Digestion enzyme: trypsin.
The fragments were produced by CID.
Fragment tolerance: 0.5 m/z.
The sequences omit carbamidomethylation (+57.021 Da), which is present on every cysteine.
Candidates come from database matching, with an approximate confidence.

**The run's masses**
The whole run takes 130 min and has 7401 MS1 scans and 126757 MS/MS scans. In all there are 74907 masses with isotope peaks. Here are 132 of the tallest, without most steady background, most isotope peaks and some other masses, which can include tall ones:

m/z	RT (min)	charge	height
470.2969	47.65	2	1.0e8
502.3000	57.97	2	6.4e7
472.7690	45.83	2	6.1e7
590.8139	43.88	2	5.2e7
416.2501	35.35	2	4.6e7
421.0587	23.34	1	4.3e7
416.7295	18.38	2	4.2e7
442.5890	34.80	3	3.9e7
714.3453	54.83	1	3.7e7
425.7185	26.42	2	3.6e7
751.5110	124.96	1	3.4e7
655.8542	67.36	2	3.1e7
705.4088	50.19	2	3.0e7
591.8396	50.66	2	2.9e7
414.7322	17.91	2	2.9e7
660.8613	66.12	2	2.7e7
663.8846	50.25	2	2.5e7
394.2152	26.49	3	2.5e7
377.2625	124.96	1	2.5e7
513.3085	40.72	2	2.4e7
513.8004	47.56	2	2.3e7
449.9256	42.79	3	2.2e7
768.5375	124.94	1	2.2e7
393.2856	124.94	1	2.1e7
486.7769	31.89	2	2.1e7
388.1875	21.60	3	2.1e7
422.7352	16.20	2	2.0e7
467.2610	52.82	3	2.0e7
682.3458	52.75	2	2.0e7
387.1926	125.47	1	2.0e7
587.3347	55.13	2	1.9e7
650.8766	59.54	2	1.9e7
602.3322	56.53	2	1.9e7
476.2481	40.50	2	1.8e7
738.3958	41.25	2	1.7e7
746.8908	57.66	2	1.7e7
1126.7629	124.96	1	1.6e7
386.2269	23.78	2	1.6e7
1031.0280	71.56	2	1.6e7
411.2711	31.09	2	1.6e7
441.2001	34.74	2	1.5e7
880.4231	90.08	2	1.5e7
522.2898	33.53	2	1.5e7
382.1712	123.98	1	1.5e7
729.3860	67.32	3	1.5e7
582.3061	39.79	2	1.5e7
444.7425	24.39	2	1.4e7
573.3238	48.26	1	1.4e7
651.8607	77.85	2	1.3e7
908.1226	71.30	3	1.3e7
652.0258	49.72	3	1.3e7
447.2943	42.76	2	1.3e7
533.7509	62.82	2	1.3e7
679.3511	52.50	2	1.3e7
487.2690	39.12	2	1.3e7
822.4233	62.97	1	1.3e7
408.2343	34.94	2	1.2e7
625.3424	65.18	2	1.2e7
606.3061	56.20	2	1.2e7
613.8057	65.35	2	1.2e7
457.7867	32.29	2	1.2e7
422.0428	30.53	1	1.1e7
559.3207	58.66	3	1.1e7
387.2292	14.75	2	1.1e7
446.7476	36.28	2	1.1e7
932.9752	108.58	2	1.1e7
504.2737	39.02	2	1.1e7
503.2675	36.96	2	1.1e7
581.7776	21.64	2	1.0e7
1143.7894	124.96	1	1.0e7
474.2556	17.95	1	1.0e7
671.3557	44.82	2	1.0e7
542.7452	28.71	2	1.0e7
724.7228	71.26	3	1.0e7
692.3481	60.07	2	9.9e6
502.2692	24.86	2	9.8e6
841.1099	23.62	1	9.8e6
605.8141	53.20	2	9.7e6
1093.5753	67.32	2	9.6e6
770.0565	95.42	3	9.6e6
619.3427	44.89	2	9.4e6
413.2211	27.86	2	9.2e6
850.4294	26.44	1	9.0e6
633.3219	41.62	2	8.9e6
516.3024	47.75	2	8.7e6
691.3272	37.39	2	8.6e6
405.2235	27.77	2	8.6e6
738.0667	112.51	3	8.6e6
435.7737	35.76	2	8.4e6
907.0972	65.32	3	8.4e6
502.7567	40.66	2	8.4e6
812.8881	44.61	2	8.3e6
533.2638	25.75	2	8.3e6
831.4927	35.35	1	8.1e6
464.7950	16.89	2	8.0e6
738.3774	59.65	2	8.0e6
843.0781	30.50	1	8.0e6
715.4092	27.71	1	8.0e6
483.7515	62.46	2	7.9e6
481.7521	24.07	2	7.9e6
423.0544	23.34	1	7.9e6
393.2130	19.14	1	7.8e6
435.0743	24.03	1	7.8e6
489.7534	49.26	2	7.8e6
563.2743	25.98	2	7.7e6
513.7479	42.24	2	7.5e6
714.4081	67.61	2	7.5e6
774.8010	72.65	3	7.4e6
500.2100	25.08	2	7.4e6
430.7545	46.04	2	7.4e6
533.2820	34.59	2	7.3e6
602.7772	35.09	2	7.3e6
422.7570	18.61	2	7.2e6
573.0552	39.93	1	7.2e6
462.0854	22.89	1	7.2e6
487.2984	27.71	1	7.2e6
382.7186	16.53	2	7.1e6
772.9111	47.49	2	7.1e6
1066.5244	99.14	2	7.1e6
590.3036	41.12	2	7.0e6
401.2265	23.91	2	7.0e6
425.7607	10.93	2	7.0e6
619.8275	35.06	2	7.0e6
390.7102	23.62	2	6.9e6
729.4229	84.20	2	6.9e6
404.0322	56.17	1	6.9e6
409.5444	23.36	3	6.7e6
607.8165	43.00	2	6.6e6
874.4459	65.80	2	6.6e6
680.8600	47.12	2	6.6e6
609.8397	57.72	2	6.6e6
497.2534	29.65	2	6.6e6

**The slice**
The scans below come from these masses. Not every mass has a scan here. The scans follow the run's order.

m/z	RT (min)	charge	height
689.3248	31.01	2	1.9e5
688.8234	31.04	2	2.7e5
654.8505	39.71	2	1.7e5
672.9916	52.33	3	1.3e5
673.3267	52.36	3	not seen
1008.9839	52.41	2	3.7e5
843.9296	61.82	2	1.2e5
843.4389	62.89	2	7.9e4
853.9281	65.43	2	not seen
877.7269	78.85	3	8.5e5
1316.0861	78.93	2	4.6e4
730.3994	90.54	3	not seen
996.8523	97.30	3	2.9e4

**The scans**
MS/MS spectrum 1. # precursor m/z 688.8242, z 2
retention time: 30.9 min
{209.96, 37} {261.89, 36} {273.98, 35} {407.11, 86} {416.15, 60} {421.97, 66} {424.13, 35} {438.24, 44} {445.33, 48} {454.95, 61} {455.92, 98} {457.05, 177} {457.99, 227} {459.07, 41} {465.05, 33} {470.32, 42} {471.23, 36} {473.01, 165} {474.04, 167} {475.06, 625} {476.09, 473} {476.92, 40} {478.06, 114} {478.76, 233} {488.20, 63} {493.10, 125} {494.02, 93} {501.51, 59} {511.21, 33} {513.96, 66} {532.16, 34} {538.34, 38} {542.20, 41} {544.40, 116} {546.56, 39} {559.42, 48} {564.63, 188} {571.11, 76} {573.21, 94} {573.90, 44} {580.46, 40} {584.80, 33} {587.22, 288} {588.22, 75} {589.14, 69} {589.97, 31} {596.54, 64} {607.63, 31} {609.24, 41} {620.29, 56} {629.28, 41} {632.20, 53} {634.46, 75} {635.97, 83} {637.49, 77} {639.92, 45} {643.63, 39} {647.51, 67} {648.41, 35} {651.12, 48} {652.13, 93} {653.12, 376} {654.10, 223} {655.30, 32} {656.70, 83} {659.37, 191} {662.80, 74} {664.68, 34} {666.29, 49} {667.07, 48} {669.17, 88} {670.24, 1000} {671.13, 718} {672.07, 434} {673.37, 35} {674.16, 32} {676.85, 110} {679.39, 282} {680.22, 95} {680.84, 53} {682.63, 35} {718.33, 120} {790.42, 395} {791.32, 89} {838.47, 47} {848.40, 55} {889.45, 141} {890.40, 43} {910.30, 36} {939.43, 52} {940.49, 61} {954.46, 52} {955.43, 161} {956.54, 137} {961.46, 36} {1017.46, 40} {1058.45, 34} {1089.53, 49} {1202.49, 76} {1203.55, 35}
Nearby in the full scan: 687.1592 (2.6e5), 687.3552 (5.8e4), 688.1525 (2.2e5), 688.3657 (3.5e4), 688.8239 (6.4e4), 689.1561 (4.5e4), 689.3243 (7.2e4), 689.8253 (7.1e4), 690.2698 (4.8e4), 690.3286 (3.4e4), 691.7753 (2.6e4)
Proposed peptides: {"ACQQVMDQQLR": "99%"}
Explained peaks: 488.20 = b4; 544.40 = y4; 573.21 = y9++; 587.22 = b5; 588.22 = b5 iso1; 653.12 = y10++; 659.37 = y5; 718.33 = b6; 790.42 = y6; 791.32 = y6 iso1; 889.45 = y7; 890.40 = y7 iso1; 961.46 = b8; 1017.46 = y8; 1089.53 = b9; 1202.49 = b10; 1203.55 = b10 iso1

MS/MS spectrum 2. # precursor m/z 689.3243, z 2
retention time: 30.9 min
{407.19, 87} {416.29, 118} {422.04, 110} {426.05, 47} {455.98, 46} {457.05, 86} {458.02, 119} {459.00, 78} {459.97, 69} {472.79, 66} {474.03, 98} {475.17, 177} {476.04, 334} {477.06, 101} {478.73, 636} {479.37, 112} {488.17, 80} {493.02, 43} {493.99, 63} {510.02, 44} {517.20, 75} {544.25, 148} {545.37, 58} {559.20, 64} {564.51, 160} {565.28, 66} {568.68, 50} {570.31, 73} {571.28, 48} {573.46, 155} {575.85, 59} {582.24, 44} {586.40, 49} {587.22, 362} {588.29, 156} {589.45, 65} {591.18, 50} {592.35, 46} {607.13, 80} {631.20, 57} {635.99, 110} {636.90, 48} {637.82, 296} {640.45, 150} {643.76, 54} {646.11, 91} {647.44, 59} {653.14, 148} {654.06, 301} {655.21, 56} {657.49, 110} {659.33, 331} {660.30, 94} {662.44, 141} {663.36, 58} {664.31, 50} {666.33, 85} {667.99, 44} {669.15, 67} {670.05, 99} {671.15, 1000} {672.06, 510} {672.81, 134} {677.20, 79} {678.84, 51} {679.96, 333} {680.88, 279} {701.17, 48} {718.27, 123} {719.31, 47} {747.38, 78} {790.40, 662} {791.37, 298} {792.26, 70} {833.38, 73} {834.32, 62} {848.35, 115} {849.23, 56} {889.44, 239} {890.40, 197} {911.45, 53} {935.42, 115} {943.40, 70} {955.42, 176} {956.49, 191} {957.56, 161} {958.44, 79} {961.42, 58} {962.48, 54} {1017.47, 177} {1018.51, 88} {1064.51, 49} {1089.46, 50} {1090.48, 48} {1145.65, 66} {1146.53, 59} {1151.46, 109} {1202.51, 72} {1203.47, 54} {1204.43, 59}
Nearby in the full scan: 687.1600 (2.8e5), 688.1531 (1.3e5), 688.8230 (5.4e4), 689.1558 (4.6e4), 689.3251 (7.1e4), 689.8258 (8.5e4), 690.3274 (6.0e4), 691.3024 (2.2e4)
Proposed peptides: {"ACQQVMDQQLR isolated at M+1": "99%"}
Explained peaks: 416.29 = y3; 488.17 = b4; 544.25 = y4; 545.37 = y4 iso1; 559.20 = a5; 573.46 = y9++; 587.22 = b5; 588.29 = b5 iso1; 659.33 = y5; 660.30 = y5 iso1; 679.96 = p-H2O++; 701.17 = b6-NH3; 718.27 = b6; 719.31 = b6 iso1; 790.40 = y6; 791.37 = y6 iso1; 833.38 = b7; 889.44 = y7; 943.40 = b8-H2O; 961.42 = b8; 1017.47 = y8; 1018.51 = y8 iso1; 1089.46 = b9; 1202.51 = b10; 1203.47 = b10 iso1

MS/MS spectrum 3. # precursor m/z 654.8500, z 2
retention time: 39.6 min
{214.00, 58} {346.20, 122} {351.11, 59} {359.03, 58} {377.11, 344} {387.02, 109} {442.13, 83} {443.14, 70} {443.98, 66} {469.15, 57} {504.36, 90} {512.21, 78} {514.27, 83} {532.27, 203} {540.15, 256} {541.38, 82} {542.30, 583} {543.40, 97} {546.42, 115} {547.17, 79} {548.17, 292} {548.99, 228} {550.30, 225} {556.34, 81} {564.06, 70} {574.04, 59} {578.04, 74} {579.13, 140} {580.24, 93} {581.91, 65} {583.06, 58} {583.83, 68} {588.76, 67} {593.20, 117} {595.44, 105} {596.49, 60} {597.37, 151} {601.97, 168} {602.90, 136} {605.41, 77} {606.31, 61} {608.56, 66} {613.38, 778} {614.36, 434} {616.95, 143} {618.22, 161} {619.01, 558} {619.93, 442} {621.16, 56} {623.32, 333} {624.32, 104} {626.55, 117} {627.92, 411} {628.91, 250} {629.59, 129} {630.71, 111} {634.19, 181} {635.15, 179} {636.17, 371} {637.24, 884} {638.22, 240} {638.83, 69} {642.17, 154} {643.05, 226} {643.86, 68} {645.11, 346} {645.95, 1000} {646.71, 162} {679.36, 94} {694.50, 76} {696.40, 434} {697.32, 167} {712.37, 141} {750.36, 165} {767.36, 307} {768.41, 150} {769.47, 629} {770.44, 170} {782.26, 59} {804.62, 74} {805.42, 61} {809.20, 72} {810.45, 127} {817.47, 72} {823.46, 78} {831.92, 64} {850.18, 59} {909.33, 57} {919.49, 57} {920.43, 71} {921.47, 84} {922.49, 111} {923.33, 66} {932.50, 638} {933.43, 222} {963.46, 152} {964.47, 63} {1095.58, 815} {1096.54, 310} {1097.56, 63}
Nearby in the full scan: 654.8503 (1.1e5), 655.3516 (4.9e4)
Proposed peptides: {"NVYYGVAPVAQK": "99%"}
Explained peaks: 214.00 = b2; 346.20 = y3; 377.11 = b3; 512.21 = a4; 540.15 = b4; 542.30 = y5; 543.40 = y5 iso1; 597.37 = b5; 613.38 = y6; 645.95 = p-H2O++; 679.36 = b6-NH3; 696.40 = b6; 697.32 = b6 iso1; 712.37 = y7; 750.36 = b7-NH3; 767.36 = b7; 768.41 = b7 iso1; 769.47 = y8; 770.44 = y8 iso1; 932.50 = y9; 933.43 = y9 iso1; 963.46 = b9; 964.47 = b9 iso1; 1095.58 = y10; 1096.54 = y10 iso1

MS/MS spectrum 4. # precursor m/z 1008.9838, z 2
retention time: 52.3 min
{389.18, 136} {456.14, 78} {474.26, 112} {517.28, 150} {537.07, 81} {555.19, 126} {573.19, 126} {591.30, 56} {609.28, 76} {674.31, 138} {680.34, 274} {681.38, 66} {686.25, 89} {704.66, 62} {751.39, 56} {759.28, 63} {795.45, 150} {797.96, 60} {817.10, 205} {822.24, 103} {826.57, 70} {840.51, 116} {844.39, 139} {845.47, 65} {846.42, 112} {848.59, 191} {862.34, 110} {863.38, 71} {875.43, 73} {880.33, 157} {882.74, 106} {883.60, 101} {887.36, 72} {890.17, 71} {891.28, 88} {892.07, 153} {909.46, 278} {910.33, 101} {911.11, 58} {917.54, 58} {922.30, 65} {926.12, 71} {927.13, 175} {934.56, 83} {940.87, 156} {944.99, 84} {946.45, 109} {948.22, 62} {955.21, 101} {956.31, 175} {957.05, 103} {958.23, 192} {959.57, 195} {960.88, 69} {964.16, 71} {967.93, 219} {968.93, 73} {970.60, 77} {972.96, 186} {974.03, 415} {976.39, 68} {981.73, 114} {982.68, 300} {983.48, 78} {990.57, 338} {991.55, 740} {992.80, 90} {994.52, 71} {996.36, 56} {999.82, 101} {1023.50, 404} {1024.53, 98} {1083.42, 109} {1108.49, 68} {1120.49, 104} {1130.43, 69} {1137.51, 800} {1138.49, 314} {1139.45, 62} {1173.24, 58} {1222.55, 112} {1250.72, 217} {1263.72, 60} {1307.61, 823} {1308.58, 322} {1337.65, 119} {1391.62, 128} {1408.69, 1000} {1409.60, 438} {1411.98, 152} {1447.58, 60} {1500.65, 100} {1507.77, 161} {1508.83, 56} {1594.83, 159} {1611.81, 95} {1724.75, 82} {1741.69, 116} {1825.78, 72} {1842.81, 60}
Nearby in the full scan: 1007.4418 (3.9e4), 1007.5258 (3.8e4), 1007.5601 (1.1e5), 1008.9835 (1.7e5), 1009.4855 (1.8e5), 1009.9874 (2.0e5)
Proposed peptides: {"FSSTSVTGLNNNDYQITR": "99%"}
Explained peaks: 389.18 = y3; 517.28 = y4; 591.30 = b6-H2O; 609.28 = b6; 680.34 = y5; 681.38 = y5 iso1; 795.45 = y6; 797.96 = y14++; 848.59 = y15++; 880.33 = b9; 892.07 = y16++; 909.46 = y7; 910.33 = y7 iso1; 976.39 = b10-H2O; 994.52 = b10; 999.82 = p-H2O++; 1023.50 = y8; 1024.53 = y8 iso1; 1108.49 = b11; 1120.49 = y9-NH3; 1137.51 = y9; 1138.49 = y9 iso1; 1222.55 = b12; 1250.72 = y10; 1307.61 = y11; 1308.58 = y11 iso1; 1337.65 = b13; 1391.62 = y12-NH3; 1408.69 = y12; 1409.60 = y12 iso1; 1500.65 = b14; 1507.77 = y13; 1508.83 = y13 iso1; 1594.83 = y14; 1724.75 = b16-NH3; 1741.69 = b16; 1825.78 = b17-NH3; 1842.81 = b17

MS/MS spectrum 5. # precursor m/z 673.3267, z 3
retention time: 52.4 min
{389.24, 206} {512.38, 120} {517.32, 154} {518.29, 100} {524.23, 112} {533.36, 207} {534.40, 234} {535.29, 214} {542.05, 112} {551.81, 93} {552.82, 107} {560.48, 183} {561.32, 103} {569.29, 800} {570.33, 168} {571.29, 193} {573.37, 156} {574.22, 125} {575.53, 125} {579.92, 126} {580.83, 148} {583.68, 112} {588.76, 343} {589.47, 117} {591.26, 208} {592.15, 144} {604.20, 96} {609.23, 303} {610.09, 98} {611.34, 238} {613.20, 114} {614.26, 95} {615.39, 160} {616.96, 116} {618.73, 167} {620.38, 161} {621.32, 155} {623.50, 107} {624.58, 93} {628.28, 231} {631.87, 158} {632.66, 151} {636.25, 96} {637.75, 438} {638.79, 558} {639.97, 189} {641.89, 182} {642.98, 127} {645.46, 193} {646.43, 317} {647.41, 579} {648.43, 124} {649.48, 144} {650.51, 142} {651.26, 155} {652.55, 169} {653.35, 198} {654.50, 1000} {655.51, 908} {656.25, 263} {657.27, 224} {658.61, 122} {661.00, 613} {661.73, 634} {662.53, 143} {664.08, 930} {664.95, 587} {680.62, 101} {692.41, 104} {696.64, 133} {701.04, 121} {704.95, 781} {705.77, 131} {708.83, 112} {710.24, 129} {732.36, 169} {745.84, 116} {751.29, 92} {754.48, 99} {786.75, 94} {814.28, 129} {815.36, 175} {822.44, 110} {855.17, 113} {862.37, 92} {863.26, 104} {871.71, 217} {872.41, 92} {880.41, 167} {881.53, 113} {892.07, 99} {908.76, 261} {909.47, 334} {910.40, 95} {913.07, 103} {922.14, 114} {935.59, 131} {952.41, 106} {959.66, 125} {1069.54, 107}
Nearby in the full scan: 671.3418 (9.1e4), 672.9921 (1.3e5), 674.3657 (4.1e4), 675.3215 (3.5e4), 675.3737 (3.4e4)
Proposed peptides: {"FSSTSVTGLNNNDYQITR isolated at M+1": "99%"}
Explained peaks: 389.24 = y3; 517.32 = y4; 569.29 = y9++; 609.23 = b6; 610.09 = b6 iso1; 654.50 = y11++; 704.95 = y12++; 710.24 = b7; 754.48 = y13++; 880.41 = b9; 881.53 = b9 iso1; 892.07 = y16++; 909.47 = y7; 910.40 = y7 iso1; 922.14 = b17++; 935.59 = y17++

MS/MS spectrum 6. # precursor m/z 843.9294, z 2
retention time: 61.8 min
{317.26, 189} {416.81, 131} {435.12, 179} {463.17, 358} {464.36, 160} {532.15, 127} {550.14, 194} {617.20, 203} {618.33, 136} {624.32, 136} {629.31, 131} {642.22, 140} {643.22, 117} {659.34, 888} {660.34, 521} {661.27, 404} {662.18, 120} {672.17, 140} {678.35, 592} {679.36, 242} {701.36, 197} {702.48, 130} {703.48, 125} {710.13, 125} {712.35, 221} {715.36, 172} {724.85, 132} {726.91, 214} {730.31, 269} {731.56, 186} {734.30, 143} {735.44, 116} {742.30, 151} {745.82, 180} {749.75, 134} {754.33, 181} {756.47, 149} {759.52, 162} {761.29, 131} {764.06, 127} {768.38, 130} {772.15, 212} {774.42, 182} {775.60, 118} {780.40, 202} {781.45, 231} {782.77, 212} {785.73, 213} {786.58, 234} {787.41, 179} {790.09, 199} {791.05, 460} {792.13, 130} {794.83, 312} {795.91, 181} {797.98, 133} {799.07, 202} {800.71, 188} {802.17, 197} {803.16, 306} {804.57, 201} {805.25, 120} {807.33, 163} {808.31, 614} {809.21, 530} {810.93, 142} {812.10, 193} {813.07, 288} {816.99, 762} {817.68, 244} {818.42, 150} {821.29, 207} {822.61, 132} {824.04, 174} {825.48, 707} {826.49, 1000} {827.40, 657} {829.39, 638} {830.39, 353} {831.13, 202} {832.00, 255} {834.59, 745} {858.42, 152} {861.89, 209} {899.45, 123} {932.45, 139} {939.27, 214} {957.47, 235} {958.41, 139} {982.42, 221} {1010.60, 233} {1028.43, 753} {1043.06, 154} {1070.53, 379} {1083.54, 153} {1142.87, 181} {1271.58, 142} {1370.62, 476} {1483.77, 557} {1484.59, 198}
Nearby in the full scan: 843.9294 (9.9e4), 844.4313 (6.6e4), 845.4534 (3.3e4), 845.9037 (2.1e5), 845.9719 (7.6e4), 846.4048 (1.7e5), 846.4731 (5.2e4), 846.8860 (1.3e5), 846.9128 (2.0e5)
Proposed peptides: {"TDAEEALQGLN(+0.98)GAVIGK": "80%"}
Explained peaks: 317.26 = y3; 617.20 = b6; 659.34 = y7; 712.35 = b7-H2O; 730.31 = b7; 829.39 = y9; 830.39 = y9 iso1; 834.59 = p-H2O++; 858.42 = b8; 957.47 = y10; 958.41 = y10 iso1; 1028.43 = b10; 1070.53 = y11; 1271.58 = b13; 1370.62 = b14; 1483.77 = b15; 1484.59 = b15 iso1

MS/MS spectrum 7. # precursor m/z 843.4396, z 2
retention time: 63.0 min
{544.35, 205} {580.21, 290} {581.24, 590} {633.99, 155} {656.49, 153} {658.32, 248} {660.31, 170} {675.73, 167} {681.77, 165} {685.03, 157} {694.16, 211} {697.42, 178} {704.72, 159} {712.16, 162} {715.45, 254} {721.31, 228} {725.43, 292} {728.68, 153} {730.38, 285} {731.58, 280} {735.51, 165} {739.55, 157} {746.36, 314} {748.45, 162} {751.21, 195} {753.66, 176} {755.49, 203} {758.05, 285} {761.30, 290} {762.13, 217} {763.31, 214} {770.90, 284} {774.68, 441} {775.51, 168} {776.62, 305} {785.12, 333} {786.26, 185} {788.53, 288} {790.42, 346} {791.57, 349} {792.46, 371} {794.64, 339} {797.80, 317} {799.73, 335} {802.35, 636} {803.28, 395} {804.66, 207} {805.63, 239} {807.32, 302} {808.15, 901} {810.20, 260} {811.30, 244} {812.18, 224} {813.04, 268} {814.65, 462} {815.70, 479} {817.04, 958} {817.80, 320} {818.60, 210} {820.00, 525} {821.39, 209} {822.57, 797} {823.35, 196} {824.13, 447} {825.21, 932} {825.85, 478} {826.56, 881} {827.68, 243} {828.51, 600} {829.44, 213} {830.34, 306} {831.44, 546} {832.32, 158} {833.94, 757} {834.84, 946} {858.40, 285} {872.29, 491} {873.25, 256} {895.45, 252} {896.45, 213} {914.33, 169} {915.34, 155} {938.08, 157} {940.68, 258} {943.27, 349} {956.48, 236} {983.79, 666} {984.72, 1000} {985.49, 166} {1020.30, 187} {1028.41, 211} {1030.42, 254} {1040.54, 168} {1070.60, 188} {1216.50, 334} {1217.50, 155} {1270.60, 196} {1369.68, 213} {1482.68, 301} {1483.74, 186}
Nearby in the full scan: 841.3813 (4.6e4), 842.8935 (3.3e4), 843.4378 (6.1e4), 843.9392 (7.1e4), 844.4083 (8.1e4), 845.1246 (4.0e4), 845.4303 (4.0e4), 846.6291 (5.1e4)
Proposed peptides: {"TDAEEALQGLNGAVIGK": "90%"}
Explained peaks: 544.35 = y6; 658.32 = y7; 730.38 = b7; 735.51 = y15++; 828.51 = y9; 829.44 = y9 iso1; 834.84 = p-H2O++; 858.40 = b8; 956.48 = y10; 1028.41 = b10; 1270.60 = b13; 1369.68 = b14; 1482.68 = b15; 1483.74 = b15 iso1

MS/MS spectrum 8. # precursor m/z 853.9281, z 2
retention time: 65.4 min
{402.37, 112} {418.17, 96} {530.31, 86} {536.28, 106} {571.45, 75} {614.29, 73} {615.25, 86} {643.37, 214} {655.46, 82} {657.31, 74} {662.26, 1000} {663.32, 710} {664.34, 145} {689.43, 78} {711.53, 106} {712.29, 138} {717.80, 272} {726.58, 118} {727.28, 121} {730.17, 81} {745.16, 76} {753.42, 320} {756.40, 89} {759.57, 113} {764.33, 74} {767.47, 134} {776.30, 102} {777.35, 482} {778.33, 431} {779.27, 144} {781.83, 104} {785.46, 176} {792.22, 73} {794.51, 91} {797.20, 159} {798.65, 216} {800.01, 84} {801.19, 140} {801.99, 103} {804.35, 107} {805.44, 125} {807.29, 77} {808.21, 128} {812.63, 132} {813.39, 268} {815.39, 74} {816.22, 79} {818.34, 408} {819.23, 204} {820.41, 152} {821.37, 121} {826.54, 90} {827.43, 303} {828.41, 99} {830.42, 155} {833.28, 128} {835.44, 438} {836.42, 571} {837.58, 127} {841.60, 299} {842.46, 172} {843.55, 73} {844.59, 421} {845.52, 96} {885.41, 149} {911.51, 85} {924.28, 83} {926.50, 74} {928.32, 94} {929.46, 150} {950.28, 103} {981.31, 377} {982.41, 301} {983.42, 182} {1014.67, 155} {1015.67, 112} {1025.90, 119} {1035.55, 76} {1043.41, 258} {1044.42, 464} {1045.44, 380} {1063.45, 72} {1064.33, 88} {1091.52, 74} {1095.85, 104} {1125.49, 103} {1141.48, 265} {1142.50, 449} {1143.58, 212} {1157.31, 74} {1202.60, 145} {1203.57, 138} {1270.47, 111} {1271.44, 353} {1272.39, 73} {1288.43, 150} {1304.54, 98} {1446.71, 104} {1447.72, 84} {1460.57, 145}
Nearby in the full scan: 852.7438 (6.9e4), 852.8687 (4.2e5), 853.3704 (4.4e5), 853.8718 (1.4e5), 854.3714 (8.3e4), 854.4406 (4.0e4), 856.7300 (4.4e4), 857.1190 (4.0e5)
Proposed peptides: {"ATDSESTEEILQAALK isolated at M+1": "90%", "RSGAVSPGCGGGVYARR": "10%"}
More than one peptide fits the precursor and some of the fragments.
Explained peaks, assuming the first: 402.37 = y4; 530.31 = y5; 643.37 = y6; 657.31 = y12-H2O++; 756.40 = y7; 767.47 = y14++; 818.34 = y15++; 844.59 = p-H2O++; 885.41 = y8; 950.28 = b9; 1014.67 = y9; 1015.67 = y9 iso1; 1035.55 = a10; 1063.45 = b10; 1202.60 = y11; 1203.57 = y11 iso1; 1304.54 = b12; 1446.71 = b14; 1447.72 = b14 iso1

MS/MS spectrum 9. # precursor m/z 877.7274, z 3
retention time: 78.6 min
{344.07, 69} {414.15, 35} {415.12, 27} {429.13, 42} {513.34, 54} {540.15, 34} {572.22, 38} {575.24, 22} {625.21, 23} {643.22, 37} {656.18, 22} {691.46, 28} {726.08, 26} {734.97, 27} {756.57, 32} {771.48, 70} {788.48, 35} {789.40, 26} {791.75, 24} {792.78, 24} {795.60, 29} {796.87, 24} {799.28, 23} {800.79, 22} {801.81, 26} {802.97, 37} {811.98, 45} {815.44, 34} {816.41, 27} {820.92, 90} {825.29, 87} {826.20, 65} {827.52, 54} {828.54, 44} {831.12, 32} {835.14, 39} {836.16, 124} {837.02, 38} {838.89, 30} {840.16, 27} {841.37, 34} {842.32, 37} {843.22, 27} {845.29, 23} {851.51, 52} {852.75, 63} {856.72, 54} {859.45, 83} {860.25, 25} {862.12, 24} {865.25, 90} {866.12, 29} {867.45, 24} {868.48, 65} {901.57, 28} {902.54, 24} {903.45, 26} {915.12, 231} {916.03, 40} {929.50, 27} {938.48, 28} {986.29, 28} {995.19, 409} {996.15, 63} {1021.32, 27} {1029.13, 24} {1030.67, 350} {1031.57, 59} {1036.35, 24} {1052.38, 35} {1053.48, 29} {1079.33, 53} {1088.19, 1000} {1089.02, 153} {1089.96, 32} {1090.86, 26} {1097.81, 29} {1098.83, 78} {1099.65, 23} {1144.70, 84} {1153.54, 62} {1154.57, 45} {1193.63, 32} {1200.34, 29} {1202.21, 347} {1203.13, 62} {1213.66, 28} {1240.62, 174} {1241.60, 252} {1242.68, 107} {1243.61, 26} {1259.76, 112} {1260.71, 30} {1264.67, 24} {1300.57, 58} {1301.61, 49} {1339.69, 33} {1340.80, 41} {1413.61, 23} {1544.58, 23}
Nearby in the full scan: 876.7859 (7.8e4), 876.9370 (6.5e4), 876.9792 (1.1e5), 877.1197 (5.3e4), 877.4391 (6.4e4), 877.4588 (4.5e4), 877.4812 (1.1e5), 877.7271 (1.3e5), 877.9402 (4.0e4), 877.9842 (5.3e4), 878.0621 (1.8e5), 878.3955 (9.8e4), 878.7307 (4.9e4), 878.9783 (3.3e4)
Proposed peptides: {"LDDIDACSAECEVHIAQEWLEK": "99%"}
Explained peaks: 344.07 = b3; 572.22 = b5; 575.24 = y4; 643.22 = b6; 691.46 = y11++; 771.48 = y12++; 836.16 = y13++; 865.25 = b15++; 903.45 = y7; 915.12 = y15++; 995.19 = y16++; 1030.67 = y17++; 1088.19 = y18++; 1144.70 = y19++; 1153.54 = y9; 1154.57 = y9 iso1; 1202.21 = y20++; 1259.76 = y21++

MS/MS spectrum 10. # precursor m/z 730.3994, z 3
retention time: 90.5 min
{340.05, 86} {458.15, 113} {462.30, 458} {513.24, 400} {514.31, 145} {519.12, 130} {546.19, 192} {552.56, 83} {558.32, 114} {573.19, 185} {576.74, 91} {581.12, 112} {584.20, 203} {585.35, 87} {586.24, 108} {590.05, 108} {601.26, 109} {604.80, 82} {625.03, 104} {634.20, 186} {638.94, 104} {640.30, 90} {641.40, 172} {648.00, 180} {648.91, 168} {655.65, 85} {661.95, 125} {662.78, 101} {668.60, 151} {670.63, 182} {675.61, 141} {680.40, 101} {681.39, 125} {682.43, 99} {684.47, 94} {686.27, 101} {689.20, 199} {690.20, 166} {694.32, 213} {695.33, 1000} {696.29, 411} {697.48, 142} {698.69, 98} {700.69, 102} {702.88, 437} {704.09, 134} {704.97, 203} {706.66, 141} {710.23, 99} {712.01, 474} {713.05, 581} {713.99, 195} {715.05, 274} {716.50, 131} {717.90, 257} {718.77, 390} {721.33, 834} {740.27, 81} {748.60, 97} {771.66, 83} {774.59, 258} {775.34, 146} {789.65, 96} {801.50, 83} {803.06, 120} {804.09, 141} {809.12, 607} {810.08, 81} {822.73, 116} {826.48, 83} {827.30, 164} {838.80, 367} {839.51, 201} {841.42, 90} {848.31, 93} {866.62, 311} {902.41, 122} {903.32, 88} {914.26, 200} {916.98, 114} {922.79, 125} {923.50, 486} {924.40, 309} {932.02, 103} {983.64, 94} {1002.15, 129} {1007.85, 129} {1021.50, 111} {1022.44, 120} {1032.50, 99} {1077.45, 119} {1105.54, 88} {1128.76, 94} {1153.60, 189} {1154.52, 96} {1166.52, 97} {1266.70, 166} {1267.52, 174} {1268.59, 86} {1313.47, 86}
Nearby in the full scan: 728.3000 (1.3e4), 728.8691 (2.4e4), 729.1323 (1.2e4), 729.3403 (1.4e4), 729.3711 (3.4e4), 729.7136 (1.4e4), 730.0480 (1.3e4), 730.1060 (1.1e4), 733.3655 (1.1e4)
Proposed peptides: {"DASALDPELLQLPELAPGALR": "99%"}
Explained peaks: 458.15 = b5; 462.30 = y9++; 513.24 = y5; 514.31 = y5 iso1; 573.19 = b6; 584.20 = y6; 585.35 = y6 iso1; 809.12 = y15++; 826.48 = y8; 838.80 = b16++; 866.62 = y16++; 923.50 = y9; 924.40 = y9 iso1; 1002.15 = y19++; 1153.60 = b11; 1154.52 = b11 iso1; 1266.70 = b12

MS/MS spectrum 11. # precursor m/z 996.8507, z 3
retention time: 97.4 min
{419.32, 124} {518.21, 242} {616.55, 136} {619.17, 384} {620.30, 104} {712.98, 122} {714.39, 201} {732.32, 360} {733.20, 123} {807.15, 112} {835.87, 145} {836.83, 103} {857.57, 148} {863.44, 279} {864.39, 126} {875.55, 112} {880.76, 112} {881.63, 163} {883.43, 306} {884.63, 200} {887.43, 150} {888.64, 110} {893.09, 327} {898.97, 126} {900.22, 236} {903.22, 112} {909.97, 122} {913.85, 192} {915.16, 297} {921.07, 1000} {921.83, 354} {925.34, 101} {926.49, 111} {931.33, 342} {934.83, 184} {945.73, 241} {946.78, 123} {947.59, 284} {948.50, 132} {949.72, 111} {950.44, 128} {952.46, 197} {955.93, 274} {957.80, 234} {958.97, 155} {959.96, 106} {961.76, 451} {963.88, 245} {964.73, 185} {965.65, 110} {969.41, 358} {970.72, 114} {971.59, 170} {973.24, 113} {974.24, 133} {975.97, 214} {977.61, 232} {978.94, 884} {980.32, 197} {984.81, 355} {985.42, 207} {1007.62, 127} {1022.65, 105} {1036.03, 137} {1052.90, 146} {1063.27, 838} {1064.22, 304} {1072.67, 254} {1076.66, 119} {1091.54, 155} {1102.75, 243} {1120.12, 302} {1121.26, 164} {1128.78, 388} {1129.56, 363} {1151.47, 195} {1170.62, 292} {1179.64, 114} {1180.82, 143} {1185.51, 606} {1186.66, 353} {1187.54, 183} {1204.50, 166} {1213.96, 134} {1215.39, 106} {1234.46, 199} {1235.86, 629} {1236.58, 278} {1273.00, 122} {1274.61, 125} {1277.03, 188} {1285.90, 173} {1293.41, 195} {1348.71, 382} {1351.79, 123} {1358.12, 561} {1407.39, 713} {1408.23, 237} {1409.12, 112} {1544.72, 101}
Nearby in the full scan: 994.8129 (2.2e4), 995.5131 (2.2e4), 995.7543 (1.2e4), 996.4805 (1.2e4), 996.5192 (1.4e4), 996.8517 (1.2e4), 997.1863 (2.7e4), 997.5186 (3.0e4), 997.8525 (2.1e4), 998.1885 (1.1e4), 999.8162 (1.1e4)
Proposed peptides: {"ILGSLSSCPDKDIVVEALN(+0.98)LMLTDEVR": "65%", "ILGSLSSCPDKDIVVEALNLMLTDEVR isolated at M+1": "5%"}
The 1 Da shift has two readings: isotope or deamidation.
Explained peaks, assuming the first: 518.21 = y4; 619.17 = y5; 620.30 = y5 iso1; 732.32 = y6; 733.20 = y6 iso1; 857.57 = b16++; 863.44 = y7; 864.39 = y7 iso1; 893.09 = b17++; 980.32 = y17++; 1063.27 = b20++; 1091.54 = y9; 1120.12 = b21-H2O++; 1128.78 = b21++; 1185.51 = b22++; 1204.50 = y10; 1235.86 = b23++; 1358.12 = b25++; 1407.39 = b26++

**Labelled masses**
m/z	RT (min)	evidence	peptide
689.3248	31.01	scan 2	ACQQVMDQQLR isolated at M+1
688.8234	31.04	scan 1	ACQQVMDQQLR
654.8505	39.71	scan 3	NVYYGVAPVAQK
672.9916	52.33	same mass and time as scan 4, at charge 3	FSSTSVTGLNNNDYQITR
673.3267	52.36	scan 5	FSSTSVTGLNNNDYQITR isolated at M+1
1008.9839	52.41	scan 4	FSSTSVTGLNNNDYQITR
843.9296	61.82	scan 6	TDAEEALQGLN(+0.98)GAVIGK (uncertain)
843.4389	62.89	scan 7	TDAEEALQGLNGAVIGK
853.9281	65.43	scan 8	ATDSESTEEILQAALK isolated at M+1
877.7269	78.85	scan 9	LDDIDACSAECEVHIAQEWLEK
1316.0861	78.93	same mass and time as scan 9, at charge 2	LDDIDACSAECEVHIAQEWLEK
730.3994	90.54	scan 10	DASALDPELLQLPELAPGALR
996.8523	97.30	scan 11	ILGSLSSCPDKDIVVEALN(+0.98)LMLTDEVR (uncertain)